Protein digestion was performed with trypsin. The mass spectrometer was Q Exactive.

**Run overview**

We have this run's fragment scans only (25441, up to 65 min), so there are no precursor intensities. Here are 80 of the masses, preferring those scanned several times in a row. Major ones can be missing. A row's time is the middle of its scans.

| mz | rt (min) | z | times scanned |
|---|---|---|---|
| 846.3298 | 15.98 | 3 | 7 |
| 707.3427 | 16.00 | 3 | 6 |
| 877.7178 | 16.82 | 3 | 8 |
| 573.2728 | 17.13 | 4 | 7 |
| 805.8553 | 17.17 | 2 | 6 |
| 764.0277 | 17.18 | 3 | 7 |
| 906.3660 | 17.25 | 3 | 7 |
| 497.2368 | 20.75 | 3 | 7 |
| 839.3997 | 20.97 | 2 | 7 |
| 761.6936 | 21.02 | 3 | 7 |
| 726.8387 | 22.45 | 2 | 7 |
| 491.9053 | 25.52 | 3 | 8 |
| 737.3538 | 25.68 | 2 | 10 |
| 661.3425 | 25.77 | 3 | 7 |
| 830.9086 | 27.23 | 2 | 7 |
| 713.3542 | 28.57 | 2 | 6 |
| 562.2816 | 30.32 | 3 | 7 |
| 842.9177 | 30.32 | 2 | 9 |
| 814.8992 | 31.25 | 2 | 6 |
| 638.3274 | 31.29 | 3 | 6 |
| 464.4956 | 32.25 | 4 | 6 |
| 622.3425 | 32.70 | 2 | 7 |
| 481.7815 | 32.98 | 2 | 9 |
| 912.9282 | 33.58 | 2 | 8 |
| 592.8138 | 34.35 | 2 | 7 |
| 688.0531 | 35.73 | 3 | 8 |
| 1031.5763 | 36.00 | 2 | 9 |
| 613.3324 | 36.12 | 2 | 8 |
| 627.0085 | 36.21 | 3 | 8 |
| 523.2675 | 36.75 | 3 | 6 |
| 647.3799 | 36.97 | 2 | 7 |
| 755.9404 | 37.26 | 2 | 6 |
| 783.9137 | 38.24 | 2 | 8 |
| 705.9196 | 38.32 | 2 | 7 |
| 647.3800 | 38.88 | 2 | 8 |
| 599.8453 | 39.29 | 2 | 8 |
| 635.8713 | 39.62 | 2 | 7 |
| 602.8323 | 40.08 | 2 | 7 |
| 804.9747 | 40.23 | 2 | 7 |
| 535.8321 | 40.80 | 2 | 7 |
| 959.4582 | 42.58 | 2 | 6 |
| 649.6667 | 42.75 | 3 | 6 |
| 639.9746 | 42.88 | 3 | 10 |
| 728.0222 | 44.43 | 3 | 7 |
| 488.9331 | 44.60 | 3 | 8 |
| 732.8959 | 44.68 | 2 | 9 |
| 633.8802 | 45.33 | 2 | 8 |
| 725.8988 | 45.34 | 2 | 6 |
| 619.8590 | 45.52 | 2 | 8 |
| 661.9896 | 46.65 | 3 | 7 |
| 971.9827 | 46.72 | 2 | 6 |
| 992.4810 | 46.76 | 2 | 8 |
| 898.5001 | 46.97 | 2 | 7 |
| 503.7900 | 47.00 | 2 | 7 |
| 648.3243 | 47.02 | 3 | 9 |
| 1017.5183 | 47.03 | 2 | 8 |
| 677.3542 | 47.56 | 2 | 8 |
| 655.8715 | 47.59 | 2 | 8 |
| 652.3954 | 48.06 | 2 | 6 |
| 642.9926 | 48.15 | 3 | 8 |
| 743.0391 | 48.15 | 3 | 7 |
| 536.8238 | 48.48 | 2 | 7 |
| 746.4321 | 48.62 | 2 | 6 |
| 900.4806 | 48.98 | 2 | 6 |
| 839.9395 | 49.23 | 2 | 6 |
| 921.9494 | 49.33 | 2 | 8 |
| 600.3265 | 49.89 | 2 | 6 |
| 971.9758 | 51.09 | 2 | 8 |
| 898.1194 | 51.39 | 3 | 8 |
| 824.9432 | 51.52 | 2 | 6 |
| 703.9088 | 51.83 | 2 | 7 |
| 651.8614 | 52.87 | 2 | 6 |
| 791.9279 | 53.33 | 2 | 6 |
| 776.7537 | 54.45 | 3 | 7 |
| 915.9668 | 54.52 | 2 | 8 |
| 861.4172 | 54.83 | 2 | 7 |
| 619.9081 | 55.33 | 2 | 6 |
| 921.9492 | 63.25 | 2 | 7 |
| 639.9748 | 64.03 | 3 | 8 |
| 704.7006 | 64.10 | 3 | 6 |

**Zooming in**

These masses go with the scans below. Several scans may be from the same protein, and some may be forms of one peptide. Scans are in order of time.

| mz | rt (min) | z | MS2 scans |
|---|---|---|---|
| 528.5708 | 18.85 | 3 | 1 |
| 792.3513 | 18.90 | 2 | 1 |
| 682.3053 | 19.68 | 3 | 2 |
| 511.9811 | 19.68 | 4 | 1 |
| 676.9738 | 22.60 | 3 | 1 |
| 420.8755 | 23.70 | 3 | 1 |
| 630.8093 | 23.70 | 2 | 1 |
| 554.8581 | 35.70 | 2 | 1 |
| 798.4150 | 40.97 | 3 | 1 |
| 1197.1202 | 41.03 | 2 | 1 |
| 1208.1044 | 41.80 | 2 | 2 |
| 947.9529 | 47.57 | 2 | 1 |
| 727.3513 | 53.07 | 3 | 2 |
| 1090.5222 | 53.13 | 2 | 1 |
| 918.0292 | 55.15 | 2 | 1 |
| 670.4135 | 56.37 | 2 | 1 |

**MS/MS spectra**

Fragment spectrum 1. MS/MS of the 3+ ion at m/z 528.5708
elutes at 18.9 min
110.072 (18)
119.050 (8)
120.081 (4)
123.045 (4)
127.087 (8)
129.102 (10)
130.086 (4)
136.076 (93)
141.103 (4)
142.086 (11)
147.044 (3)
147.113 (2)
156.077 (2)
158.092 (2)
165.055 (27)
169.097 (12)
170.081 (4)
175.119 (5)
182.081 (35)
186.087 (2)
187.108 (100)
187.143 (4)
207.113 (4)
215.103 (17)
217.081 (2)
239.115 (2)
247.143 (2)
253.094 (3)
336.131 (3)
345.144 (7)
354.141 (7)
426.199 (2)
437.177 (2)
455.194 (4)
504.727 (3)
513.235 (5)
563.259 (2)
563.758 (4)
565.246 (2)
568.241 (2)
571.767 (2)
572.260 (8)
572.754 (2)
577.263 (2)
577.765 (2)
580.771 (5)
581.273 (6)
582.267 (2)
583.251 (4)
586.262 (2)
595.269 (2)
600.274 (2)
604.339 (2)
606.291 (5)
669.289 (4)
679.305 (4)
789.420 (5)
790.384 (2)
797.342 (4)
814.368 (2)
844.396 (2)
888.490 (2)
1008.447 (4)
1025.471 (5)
Peaks accounted for: 182.081 is y1, 345.144 is y2, 577.263 is y9^2+, 215.103 is b2, 568.241 is b5, 669.289 is b6, 797.342 is b7, 187.108 is a2, 158.092 is NA-CO internal, 186.087 is NA internal, 217.081 is TD internal, 239.115 is HT internal, 253.094 is DH internal, 336.131 is TDH-H2O internal, 354.141 is TDH internal, 110.072 is immonium H, 136.076 is immonium Y, 577.765 is y9^2+ iso1
Likeliest peptide: DVTDHTQKENAYY
ID confidence: high

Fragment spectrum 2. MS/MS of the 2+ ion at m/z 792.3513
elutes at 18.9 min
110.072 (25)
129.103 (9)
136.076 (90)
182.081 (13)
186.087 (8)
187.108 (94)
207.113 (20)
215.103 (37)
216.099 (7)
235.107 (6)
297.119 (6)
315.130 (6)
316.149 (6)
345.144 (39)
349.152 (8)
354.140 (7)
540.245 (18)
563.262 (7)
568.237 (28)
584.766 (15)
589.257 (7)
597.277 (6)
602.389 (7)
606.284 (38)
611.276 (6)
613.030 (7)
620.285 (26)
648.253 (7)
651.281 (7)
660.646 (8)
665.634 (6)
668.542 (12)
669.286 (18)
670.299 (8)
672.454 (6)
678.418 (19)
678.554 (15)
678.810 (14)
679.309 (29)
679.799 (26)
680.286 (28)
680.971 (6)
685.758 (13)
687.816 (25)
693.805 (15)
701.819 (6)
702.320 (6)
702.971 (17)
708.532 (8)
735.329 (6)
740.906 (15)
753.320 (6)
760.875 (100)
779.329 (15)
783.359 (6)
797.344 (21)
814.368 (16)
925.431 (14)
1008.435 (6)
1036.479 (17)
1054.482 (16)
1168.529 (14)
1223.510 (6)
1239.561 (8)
The same neutral mass as scan 1, in a different charge state and at about the same time. Shared peaks include scan 1's b2, b5, b6, b7, y1 and y2.
Peaks accounted for: 182.081 is y1, 345.144 is y2, 215.103 is b2, 316.149 is b3, 568.237 is b5, 669.286 is b6, 797.344 is b7, 925.431 is b8, 1054.482 is b9, 1168.529 is b10, 584.766 is b10^2+, 1239.561 is b11, 620.285 is b11^2+, 701.819 is b12^2+, 779.329 is b7-H2O, 1036.479 is b9-H2O, 611.276 is b11-H2O^2+, 187.108 is a2, 540.245 is a5, 186.087 is NA internal, 207.113 is AY-CO internal, 235.107 is AY internal, 297.119 is ENA-H2O internal, 315.130 is ENA internal, 349.152 is NAY internal, 354.140 is TDH internal, 110.072 is immonium H, 136.076 is immonium Y, 702.320 is b12^2+ iso1
Likeliest peptide: DVTDHTQKENAYY
ID confidence: high

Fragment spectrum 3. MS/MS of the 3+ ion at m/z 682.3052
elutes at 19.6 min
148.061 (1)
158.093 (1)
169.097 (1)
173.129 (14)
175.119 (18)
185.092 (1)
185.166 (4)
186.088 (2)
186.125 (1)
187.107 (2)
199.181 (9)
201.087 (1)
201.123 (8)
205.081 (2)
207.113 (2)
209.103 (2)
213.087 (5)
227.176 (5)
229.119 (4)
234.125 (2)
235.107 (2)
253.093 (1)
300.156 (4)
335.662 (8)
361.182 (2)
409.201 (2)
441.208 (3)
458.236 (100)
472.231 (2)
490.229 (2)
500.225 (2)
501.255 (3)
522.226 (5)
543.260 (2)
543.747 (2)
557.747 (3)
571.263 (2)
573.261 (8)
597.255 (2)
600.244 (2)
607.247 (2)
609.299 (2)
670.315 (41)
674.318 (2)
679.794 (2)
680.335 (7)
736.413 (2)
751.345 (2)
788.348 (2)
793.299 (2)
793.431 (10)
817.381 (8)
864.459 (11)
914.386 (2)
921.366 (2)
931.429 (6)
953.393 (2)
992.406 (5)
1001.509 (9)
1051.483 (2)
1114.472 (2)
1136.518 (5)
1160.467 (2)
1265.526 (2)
Peaks accounted for: 175.119 is y1, 361.182 is y3, 458.236 is y4, 573.261 is y5, 670.315 is y6, 335.662 is y6^2+, 817.381 is y7, 409.201 is y7^2+, 931.429 is y8, 201.123 is b2, 600.244 is b5, 522.226 is b9^2+, 1114.472 is b10, 557.747 is b10^2+, 158.093 is y1-NH3, 441.208 is y4-NH3, 788.348 is y14-NH3^2+, 679.794 is b12-NH3^2+, 173.129 is a2, 169.097 is PA internal, 185.092 is PD-CO internal, 186.088 is AN internal, 201.087 is EA internal, 213.087 is PD internal, 253.093 is DH internal
Likeliest peptide: TVDHM[Oxidation]KDEAANFPDPADR
ID confidence: high

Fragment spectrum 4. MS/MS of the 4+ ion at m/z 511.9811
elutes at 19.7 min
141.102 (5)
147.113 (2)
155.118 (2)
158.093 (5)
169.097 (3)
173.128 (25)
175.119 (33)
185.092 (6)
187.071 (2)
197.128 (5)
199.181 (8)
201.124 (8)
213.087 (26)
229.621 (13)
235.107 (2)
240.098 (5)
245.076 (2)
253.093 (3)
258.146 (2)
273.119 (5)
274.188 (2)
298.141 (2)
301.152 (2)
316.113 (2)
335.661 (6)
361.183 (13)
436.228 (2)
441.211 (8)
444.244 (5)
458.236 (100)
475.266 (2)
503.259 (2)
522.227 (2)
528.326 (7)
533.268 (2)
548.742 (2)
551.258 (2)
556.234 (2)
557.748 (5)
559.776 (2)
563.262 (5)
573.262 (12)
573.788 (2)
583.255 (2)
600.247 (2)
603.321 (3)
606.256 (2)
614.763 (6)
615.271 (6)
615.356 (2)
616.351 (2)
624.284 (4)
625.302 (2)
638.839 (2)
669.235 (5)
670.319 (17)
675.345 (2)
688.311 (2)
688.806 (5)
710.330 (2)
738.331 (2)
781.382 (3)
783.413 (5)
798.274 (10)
The same neutral mass as scan 3, in a different charge state and at about the same time. Recurring here: that scan's b9^2+, b10^2+, y1, y3, y4, y5, y6 and y6^2+.
Peaks accounted for: 175.119 is y1, 361.183 is y3, 458.236 is y4, 229.621 is y4^2+, 573.262 is y5, 670.319 is y6, 335.661 is y6^2+, 201.124 is b2, 600.247 is b5, 522.227 is b9^2+, 557.748 is b10^2+, 614.763 is b11^2+, 158.093 is y1-NH3, 273.119 is y2-NH3, 441.211 is y4-NH3, 556.234 is y5-NH3, 298.141 is b3-H2O, 710.330 is b6-H2O, 548.742 is b10-H2O^2+, 606.256 is b11-NH3^2+, 173.128 is a2, 141.102 is PA-CO internal, 169.097 is PA internal, 185.092 is PD-CO internal, 187.071 is AD internal, 213.087 is PD internal, 245.076 is DE internal, 253.093 is DH internal, 316.113 is DEA internal
Likeliest peptide: TVDHM[Oxidation]KDEAANFPDPADR
ID confidence: high

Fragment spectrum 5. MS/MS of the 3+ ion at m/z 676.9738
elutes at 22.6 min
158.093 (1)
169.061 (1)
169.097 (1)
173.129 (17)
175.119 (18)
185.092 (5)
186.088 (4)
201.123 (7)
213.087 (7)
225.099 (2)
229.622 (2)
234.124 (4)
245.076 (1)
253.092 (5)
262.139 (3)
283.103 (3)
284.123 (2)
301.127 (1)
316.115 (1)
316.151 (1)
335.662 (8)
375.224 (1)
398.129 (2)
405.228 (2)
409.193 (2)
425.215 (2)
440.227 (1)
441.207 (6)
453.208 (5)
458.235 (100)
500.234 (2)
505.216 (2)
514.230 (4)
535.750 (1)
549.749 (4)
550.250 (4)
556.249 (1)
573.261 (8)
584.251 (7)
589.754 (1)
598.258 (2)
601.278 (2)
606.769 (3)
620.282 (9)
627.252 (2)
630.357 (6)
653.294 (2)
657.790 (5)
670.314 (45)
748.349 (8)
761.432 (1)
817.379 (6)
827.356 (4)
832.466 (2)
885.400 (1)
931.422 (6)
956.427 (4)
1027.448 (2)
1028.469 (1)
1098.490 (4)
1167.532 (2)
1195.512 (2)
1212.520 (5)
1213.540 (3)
Relative to scan 3, this peptide measures about 15.99 Da lighter. Shared peaks include scan 3's y1, y4, y5, y6, y6^2+, y7, y7^2+ and y8. Moved by the same mass, divided by the ion's charge: that scan's b5 to 584.251, b9^2+ to 514.230, b10 to 1098.490, b10^2+ to 549.749.
Peaks accounted for: 175.119 is y1, 458.235 is y4, 229.622 is y4^2+, 573.261 is y5, 670.314 is y6, 335.662 is y6^2+, 817.379 is y7, 409.193 is y7^2+, 931.422 is y8, 201.123 is b2, 316.151 is b3, 453.208 is b4, 584.251 is b5, 956.427 is b8, 1027.448 is b9, 514.230 is b9^2+, 1098.490 is b10, 549.749 is b10^2+, 1212.520 is b11, 606.769 is b11^2+, 158.093 is y1-NH3, 440.227 is y4-H2O, 441.207 is y4-NH3, 653.294 is y6-NH3, 505.216 is b9-H2O^2+, 1195.512 is b11-NH3, 598.258 is b11-NH3^2+, 173.129 is a2, 425.215 is a4, 169.097 is PA internal, 185.092 is PD-CO internal, 186.088 is AN internal, 213.087 is PD internal, 225.099 is DH-CO internal, 245.076 is DE internal, 253.092 is DH internal, 284.123 is DPA internal, 316.115 is DEA internal, 550.250 is b10^2+ iso1
Likeliest peptide: TVDHMKDEAANFPDPADR
ID confidence: high

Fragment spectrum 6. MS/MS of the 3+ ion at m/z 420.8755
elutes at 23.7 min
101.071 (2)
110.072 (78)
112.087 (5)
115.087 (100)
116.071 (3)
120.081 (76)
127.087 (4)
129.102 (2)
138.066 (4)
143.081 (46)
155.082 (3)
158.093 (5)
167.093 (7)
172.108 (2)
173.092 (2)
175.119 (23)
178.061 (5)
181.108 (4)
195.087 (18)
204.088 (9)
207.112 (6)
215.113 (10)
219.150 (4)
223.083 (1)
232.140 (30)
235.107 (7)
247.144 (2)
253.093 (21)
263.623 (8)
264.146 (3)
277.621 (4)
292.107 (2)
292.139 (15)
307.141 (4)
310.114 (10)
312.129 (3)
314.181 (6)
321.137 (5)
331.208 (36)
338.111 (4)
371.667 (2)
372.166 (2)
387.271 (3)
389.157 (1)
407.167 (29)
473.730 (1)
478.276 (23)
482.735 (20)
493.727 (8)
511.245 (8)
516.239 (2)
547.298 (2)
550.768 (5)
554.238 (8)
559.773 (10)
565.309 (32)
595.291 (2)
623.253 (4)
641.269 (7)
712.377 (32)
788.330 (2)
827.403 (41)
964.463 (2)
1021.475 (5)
Peaks accounted for: 175.119 is y1, 232.140 is y2, 331.208 is y3, 478.276 is y4, 565.309 is y5, 712.377 is y6, 827.403 is y7, 964.463 is y8, 482.735 is y8^2+, 1021.475 is y9, 511.245 is y9^2+, 559.773 is y10^2+, 595.291 is y11^2+, 143.081 is b2, 158.093 is y1-NH3, 215.113 is y2-NH3, 314.181 is y3-NH3, 547.298 is y5-H2O, 473.730 is y8-H2O^2+, 550.768 is y10-H2O^2+, 115.087 is a2, 127.087 is PG-CO internal, 155.082 is PG internal, 167.093 is GH-CO internal, 195.087 is GH internal, 207.112 is FS-CO internal, 219.150 is FV-CO internal, 235.107 is FS internal, 247.144 is FV internal, 253.093 is HD internal, 292.139 is PGH internal, 310.114 is GHD internal, 407.167 is PGHD internal, 554.238 is PGHDF internal, 641.269 is PGHDFS internal, 110.072 is immonium H, 112.087 is immonium R-NH3, 120.081 is immonium F
Likeliest peptide: AAPGHDFSFVGR
ID confidence: high

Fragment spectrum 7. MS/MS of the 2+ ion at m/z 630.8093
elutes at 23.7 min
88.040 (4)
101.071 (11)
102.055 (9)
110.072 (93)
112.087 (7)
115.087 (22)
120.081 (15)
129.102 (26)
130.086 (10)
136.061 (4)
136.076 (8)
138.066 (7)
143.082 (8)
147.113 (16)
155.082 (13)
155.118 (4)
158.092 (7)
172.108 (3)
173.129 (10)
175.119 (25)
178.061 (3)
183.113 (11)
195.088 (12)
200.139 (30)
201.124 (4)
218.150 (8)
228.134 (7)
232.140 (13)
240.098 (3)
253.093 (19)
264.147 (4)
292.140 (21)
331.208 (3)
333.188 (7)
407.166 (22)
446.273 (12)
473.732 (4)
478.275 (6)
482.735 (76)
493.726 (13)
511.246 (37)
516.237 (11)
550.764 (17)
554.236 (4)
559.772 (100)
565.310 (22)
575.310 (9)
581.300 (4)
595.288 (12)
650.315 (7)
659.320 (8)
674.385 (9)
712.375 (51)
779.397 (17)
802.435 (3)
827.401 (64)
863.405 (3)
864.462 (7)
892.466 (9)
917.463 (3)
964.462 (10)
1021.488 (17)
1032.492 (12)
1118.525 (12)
Same neutral mass as scan 6, at another charge and at about the same time. Recurring here: that scan's y6, y7, y8, y8^2+, y9, y9^2+, y10^2+ and y11^2+.
Peaks accounted for: 175.119 is y1, 232.140 is y2, 331.208 is y3, 478.275 is y4, 565.310 is y5, 712.375 is y6, 827.401 is y7, 964.462 is y8, 482.735 is y8^2+, 1021.488 is y9, 511.246 is y9^2+, 1118.525 is y10, 559.772 is y10^2+, 595.288 is y11^2+, 143.082 is b2, 158.092 is y1-NH3, 473.732 is y8-H2O^2+, 550.764 is y10-H2O^2+, 115.087 is a2, 155.082 is PG internal, 195.088 is GH internal, 253.093 is HD internal, 292.140 is PGH internal, 407.166 is PGHD internal, 554.236 is PGHDF internal, 88.040 is immonium D, 110.072 is immonium H, 112.087 is immonium R-NH3, 120.081 is immonium F
Likeliest peptide: AAPGHDFSFVGR
ID confidence: high

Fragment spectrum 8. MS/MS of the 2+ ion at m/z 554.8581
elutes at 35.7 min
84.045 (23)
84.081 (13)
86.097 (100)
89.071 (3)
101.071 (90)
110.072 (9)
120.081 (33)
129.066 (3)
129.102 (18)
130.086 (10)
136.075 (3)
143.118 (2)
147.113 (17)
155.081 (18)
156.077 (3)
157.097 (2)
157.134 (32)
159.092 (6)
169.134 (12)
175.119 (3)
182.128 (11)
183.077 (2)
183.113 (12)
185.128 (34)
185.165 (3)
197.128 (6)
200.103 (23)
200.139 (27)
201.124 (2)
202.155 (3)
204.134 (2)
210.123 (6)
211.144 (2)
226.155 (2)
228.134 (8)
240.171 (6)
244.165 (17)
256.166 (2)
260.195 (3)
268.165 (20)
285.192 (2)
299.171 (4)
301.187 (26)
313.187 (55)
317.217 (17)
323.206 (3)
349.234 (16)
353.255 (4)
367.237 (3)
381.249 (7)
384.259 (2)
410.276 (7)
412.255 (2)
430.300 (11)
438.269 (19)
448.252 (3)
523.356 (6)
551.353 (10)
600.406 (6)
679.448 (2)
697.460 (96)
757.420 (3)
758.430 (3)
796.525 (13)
Peaks accounted for: 147.113 is y1, 260.195 is y2, 317.217 is y3, 430.300 is y4, 600.406 is y6, 697.460 is y7, 349.234 is y7^2+, 796.525 is y8, 185.128 is b2, 313.187 is b3, 412.255 is b4, 129.102 is y1-H2O, 130.086 is y1-NH3, 157.134 is a2, 285.192 is a3, 384.259 is a4, 155.081 is PG internal, 169.134 is VP-CO internal, 197.128 is VP internal, 200.103 is AQ internal, 200.139 is QV-CO internal, 228.134 is QV internal, 268.165 is PGI internal, 299.171 is AQV internal, 381.249 is PGII internal, 438.269 is PGIIG internal, 551.353 is PGIIGI internal, 84.045 is immonium Q-NH3, 84.081 is immonium K-NH3, 86.097 is immonium L/I, 101.071 is immonium Q
Likeliest peptide: LAQVPGIIGIK
ID confidence: high

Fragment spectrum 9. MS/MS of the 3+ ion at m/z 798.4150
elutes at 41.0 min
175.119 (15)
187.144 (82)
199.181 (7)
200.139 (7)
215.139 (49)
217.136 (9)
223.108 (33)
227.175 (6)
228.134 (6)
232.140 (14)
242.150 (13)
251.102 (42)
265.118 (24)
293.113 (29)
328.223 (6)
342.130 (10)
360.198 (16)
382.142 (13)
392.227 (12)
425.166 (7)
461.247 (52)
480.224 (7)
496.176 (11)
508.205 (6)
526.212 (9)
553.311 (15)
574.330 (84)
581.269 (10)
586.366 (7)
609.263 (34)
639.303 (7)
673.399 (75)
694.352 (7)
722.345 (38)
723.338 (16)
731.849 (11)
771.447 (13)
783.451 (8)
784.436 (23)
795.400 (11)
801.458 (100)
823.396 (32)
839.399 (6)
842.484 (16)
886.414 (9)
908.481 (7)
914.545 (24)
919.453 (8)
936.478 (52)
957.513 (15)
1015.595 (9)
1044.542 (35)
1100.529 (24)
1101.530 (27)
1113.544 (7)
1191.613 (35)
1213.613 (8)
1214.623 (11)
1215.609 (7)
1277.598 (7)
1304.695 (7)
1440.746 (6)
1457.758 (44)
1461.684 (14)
Peaks accounted for: 175.119 is y1, 232.140 is y2, 360.198 is y3, 461.247 is y4, 574.330 is y5, 673.399 is y6, 801.458 is y7, 914.545 is y8, 1015.595 is y9, 1457.758 is y13, 215.139 is b2, 328.223 is b3, 823.396 is b7, 936.478 is b8, 1277.598 is b11, 639.303 is b11^2+, 783.451 is y7-H2O, 784.436 is y7-NH3, 392.227 is y7-H2O^2+, 919.453 is b8-NH3, 1461.684 is b13-H2O, 187.144 is a2, 795.400 is a7, 908.481 is a8, 199.181 is LI-CO internal, 200.139 is QV-CO internal, 227.175 is LI internal, 228.134 is QV internal, 242.150 is IQ internal, 342.130 is PED internal, 496.176 is EDNH internal
Likeliest peptide: TLIEDNHIPEDTTIQVLTQGR
ID confidence: high

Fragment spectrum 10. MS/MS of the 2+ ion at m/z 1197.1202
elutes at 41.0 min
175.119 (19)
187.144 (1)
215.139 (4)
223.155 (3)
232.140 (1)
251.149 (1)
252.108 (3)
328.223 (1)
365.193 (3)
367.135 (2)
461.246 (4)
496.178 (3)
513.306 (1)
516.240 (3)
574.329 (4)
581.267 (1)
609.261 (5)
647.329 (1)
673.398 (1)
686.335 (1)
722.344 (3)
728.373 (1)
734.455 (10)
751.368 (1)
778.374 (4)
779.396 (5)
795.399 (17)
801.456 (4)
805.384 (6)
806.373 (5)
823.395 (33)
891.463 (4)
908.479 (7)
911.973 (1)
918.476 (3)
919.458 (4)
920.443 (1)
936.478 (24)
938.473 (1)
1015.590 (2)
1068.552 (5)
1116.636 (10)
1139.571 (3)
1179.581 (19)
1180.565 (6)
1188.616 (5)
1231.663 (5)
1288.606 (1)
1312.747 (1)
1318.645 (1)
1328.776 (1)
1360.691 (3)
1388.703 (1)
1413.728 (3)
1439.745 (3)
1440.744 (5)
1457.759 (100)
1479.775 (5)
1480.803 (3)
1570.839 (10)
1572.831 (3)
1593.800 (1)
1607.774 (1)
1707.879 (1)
The same neutral mass as scan 9, in a different charge state and at about the same time. Shared peaks include scan 9's y1, y2, y4, y5, y6, y7, y9 and y13.
Peaks accounted for: 175.119 is y1, 232.140 is y2, 461.246 is y4, 574.329 is y5, 673.398 is y6, 801.456 is y7, 1015.590 is y9, 1116.636 is y10, 1231.663 is y11, 1457.759 is y13, 1570.839 is y14, 215.139 is b2, 328.223 is b3, 686.335 is b6, 823.395 is b7, 936.478 is b8, 1439.745 is y13-H2O, 1440.744 is y13-NH3, 805.384 is b7-H2O, 806.373 is b7-NH3, 918.476 is b8-H2O, 919.458 is b8-NH3, 187.144 is a2, 795.399 is a7, 908.479 is a8, 223.155 is HI-CO internal, 251.149 is HI internal, 252.108 is NH internal, 365.193 is NHI internal, 367.135 is DNH internal, 496.178 is EDNH internal
Likeliest peptide: TLIEDNHIPEDTTIQVLTQGR
ID confidence: high

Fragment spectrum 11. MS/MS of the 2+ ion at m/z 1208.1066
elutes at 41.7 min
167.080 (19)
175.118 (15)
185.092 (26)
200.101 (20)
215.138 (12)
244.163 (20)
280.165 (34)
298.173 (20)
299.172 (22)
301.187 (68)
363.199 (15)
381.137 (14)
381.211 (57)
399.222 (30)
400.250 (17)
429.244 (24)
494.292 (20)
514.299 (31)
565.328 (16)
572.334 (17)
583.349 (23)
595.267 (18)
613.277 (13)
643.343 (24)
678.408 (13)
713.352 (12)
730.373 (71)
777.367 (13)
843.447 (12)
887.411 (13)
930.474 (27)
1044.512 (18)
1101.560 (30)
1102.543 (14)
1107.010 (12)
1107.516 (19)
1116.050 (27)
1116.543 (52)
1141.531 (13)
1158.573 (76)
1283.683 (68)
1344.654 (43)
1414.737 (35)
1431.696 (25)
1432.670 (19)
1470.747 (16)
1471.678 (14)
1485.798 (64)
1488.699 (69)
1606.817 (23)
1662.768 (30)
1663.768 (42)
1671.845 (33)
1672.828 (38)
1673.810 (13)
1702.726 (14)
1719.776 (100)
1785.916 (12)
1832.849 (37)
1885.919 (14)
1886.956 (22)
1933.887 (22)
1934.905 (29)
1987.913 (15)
Peaks accounted for: 429.244 is y4, 1283.683 is y11, 1414.737 is y12, 1671.845 is y14, 930.474 is b8, 613.277 is b6-H2O
Likeliest peptide: EGTEITLWAMPVQRPYNPNAK
ID confidence: fairly high

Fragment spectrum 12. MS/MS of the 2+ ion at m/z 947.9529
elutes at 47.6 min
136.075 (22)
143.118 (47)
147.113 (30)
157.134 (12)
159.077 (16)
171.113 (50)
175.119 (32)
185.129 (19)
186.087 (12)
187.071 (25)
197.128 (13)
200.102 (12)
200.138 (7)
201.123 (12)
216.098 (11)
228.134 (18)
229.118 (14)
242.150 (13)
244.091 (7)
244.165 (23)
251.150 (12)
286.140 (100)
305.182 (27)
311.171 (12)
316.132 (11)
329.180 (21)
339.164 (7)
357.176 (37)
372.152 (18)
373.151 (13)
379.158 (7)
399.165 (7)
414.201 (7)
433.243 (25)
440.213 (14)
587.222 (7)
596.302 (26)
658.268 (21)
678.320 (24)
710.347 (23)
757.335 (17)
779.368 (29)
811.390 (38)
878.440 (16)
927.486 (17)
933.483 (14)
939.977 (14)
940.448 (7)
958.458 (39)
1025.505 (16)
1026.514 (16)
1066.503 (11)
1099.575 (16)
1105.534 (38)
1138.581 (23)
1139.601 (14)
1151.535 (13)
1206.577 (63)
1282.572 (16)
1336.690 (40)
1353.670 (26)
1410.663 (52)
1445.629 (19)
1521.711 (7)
Peaks accounted for: 147.113 is y1, 305.182 is y3, 433.243 is y4, 596.302 is y5, 710.347 is y6, 811.390 is y7, 958.458 is y8, 1105.534 is y9, 1206.577 is y10, 1410.663 is y12, 171.113 is b2, 286.140 is b3, 357.176 is b4, 200.138 is y2-H2O, 201.123 is y2-NH3, 940.448 is y8-H2O, 1521.711 is y13-NH3, 339.164 is b4-H2O, 1066.503 is b10-H2O, 1282.572 is b12-NH3, 1445.629 is b13-NH3, 143.118 is a2, 329.180 is a4, 159.077 is SA internal, 186.087 is QG internal, 187.071 is DA internal, 200.102 is AQ internal, 216.098 is TN internal, 229.118 is LD internal, 372.152 is DAQG internal, 379.158 is TNY internal, 136.075 is immonium Y
Likeliest peptide: GLDAQGFTFFTNYQSAK
ID confidence: high

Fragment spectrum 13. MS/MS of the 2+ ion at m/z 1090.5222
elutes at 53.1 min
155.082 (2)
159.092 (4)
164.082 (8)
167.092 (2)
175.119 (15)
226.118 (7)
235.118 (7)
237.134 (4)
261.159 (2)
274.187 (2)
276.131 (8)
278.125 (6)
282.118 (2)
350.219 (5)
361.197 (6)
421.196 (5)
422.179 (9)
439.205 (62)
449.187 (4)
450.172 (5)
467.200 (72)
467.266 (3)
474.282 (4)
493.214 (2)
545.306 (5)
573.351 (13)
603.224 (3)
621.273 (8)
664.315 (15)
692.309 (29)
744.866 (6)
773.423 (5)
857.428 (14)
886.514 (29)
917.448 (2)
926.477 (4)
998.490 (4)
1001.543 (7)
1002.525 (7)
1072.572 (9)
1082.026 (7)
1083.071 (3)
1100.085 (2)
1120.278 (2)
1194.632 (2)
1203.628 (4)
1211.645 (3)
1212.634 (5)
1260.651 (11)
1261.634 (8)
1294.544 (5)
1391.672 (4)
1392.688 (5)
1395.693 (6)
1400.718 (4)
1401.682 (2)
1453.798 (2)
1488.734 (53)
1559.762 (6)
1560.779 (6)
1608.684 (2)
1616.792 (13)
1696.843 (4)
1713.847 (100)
Peaks accounted for: 175.119 is y1, 361.197 is y2, 474.282 is y3, 573.351 is y4, 773.423 is y6, 886.514 is y7, 1001.543 is y8, 1072.572 is y9, 1203.628 is y10, 1260.651 is y11, 1391.672 is y12, 1488.734 is y13, 744.866 is y13^2+, 1559.762 is y14, 1616.792 is y15, 1713.847 is y16, 857.428 is y16^2+, 467.200 is b5, 621.273 is b7, 692.309 is b8, 1294.544 is b14, 1696.843 is y16-NH3, 917.448 is y17-NH3^2+, 449.187 is b5-H2O, 450.172 is b5-NH3, 439.205 is a5, 664.315 is a8, 1082.026 is parent-NH3^2+, 155.082 is PG internal, 226.118 is PGA internal, 235.118 is HP internal, 282.118 is SGH internal, 603.224 is PMGMAD internal, 159.092 is immonium W
Likeliest peptide: ANSGHPGAPMGMADIAEVLWR
ID confidence: high

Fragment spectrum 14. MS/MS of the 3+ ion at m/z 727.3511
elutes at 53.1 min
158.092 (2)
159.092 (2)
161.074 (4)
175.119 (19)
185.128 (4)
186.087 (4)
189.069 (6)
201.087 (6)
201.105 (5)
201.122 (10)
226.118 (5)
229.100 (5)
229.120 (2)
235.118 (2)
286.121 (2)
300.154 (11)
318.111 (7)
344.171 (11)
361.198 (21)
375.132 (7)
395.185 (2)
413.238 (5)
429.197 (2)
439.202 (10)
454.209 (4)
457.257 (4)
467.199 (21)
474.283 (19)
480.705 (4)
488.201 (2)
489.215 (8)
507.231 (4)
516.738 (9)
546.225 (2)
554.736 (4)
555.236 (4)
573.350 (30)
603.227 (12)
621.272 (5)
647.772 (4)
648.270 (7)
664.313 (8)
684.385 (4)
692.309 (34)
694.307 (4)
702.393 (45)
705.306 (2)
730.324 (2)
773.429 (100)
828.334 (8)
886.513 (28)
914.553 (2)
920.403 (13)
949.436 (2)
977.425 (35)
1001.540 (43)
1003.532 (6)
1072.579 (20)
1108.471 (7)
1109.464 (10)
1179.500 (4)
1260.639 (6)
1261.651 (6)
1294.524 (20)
The same neutral mass as scan 13, at another charge and at about the same time. Shared peaks include scan 13's y2, y3, y4, y6, y7, y8, y9 and y11.
Peaks accounted for: 175.119 is y1, 361.198 is y2, 474.283 is y3, 573.350 is y4, 702.393 is y5, 773.429 is y6, 886.513 is y7, 1001.540 is y8, 1072.579 is y9, 1260.639 is y11, 186.087 is b2, 467.199 is b5, 621.272 is b7, 692.309 is b8, 395.185 is b9^2+, 920.403 is b10, 977.425 is b11, 489.215 is b11^2+, 1108.471 is b12, 554.736 is b12^2+, 1179.500 is b13, 1294.524 is b14, 647.772 is b14^2+, 344.171 is y2-NH3, 457.257 is y3-NH3, 684.385 is y5-H2O, 480.705 is b11-NH3^2+, 546.225 is b12-NH3^2+, 158.092 is a2, 439.202 is a5, 664.313 is a8, 949.436 is a11, 161.074 is MG-CO internal, 185.128 is IA internal, 189.069 is MG internal, 201.087 is AE internal, 201.105 is PM-CO internal, 201.122 is DI-CO internal, 226.118 is PGA internal, 229.100 is PM internal, 229.120 is DI internal, 235.118 is HP internal, 286.121 is PMG internal, 300.154 is ADI internal, 318.111 is MAD internal, 375.132 is GMAD internal, 413.238 is IAEV internal, 429.197 is DIAE internal, 454.209 is PGAPM internal, 488.201 is PMGMA internal, 603.227 is PMGMAD internal, 159.092 is immonium W, 555.236 is b12^2+ iso1, 1261.651 is y11 iso1
Likeliest peptide: ANSGHPGAPMGMADIAEVLWR
ID confidence: high

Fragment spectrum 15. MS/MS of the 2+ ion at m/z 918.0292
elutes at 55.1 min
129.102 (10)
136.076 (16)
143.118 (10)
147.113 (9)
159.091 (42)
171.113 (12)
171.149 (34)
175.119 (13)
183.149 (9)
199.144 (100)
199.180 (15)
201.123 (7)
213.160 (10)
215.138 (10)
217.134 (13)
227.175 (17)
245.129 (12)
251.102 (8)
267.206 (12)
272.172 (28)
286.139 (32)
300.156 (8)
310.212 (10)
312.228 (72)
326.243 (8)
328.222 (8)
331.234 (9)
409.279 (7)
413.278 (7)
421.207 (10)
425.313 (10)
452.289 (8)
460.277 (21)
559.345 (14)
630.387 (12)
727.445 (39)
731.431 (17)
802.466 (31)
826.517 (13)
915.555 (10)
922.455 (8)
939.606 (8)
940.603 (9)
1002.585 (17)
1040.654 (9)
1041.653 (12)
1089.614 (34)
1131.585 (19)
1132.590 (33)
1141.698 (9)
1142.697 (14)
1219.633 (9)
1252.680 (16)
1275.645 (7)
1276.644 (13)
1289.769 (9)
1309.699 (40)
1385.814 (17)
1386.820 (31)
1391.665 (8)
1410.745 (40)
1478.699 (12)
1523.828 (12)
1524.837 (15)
Peaks accounted for: 147.113 is y1, 331.234 is y3, 460.277 is y4, 559.345 is y5, 630.387 is y6, 731.431 is y7, 802.466 is y8, 915.555 is y9, 1002.585 is y10, 1089.614 is y11, 1252.680 is y12, 1309.699 is y13, 1410.745 is y14, 1523.828 is y15, 199.144 is b2, 312.228 is b3, 425.313 is b4, 129.102 is y1-H2O, 171.149 is a2, 143.118 is AV-CO internal, 171.113 is AV internal, 199.180 is IL-CO internal, 201.123 is SI internal, 213.160 is VI internal, 215.138 is LT internal, 227.175 is IL internal, 251.102 is YS internal, 300.156 is AVE internal, 310.212 is ILT-H2O internal, 326.243 is VIL internal, 328.222 is ILT internal, 136.076 is immonium Y, 1524.837 is y15 iso1
Likeliest peptide: VVILTGYSSIATAVEAIK
ID confidence: high

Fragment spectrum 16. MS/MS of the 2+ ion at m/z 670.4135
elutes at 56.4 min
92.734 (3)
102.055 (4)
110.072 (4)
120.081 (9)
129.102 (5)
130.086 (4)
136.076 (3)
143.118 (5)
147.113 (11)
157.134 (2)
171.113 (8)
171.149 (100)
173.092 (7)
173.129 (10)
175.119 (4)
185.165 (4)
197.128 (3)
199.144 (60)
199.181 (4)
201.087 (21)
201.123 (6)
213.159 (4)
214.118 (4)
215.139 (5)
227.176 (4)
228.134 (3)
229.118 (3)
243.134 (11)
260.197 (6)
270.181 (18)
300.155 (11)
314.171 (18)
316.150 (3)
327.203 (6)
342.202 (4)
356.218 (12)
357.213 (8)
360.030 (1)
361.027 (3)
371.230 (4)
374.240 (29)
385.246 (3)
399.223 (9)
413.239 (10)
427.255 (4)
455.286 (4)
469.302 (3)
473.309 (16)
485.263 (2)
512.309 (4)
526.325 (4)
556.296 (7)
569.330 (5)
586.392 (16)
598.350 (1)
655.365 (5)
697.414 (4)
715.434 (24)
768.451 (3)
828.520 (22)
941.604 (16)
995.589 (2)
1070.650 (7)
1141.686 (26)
Peaks accounted for: 147.113 is y1, 260.197 is y2, 374.240 is y3, 473.309 is y4, 586.392 is y5, 715.434 is y6, 828.520 is y7, 941.604 is y8, 1070.650 is y9, 1141.686 is y10, 199.144 is b2, 270.181 is b3, 399.223 is b4, 512.309 is b5, 129.102 is y1-H2O, 130.086 is y1-NH3, 357.213 is y3-NH3, 171.149 is a2, 371.230 is a4, 143.118 is VA-CO internal, 171.113 is VA internal, 173.092 is AE-CO internal, 185.165 is LV-CO internal, 199.181 is LL-CO internal, 201.087 is AE internal, 213.159 is LV internal, 214.118 is VN internal, 215.139 is EL-CO internal, 227.176 is LL internal, 228.134 is NL internal, 243.134 is EL internal, 300.155 is VAE internal, 314.171 is AEL internal, 327.203 is LVN internal, 342.202 is ELV internal, 356.218 is ELL internal, 413.239 is VAEL internal, 427.255 is AELL internal, 455.286 is LELV internal, 469.302 is LLEL internal, 485.263 is ELLE internal, 102.055 is immonium E
Likeliest peptide: VVAELLELVNLK
ID confidence: high

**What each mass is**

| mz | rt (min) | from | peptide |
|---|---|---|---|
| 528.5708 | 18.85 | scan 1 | DVTDHTQKENAYY |
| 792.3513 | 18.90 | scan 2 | DVTDHTQKENAYY |
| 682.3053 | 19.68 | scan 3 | TVDHM[Oxidation]KDEAANFPDPADR |
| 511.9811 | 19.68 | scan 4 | TVDHM[Oxidation]KDEAANFPDPADR |
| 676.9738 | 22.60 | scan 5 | TVDHMKDEAANFPDPADR |
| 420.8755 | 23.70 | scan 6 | AAPGHDFSFVGR |
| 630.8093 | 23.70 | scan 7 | AAPGHDFSFVGR |
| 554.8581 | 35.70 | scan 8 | LAQVPGIIGIK |
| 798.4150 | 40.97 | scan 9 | TLIEDNHIPEDTTIQVLTQGR |
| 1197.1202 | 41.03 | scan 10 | TLIEDNHIPEDTTIQVLTQGR |
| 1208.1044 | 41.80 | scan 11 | EGTEITLWAMPVQRPYNPNAK |
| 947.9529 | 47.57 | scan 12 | GLDAQGFTFFTNYQSAK |
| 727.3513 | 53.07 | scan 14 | ANSGHPGAPMGMADIAEVLWR |
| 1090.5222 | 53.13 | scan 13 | ANSGHPGAPMGMADIAEVLWR |
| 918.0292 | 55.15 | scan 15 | VVILTGYSSIATAVEAIK |
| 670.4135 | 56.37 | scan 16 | VVAELLELVNLK |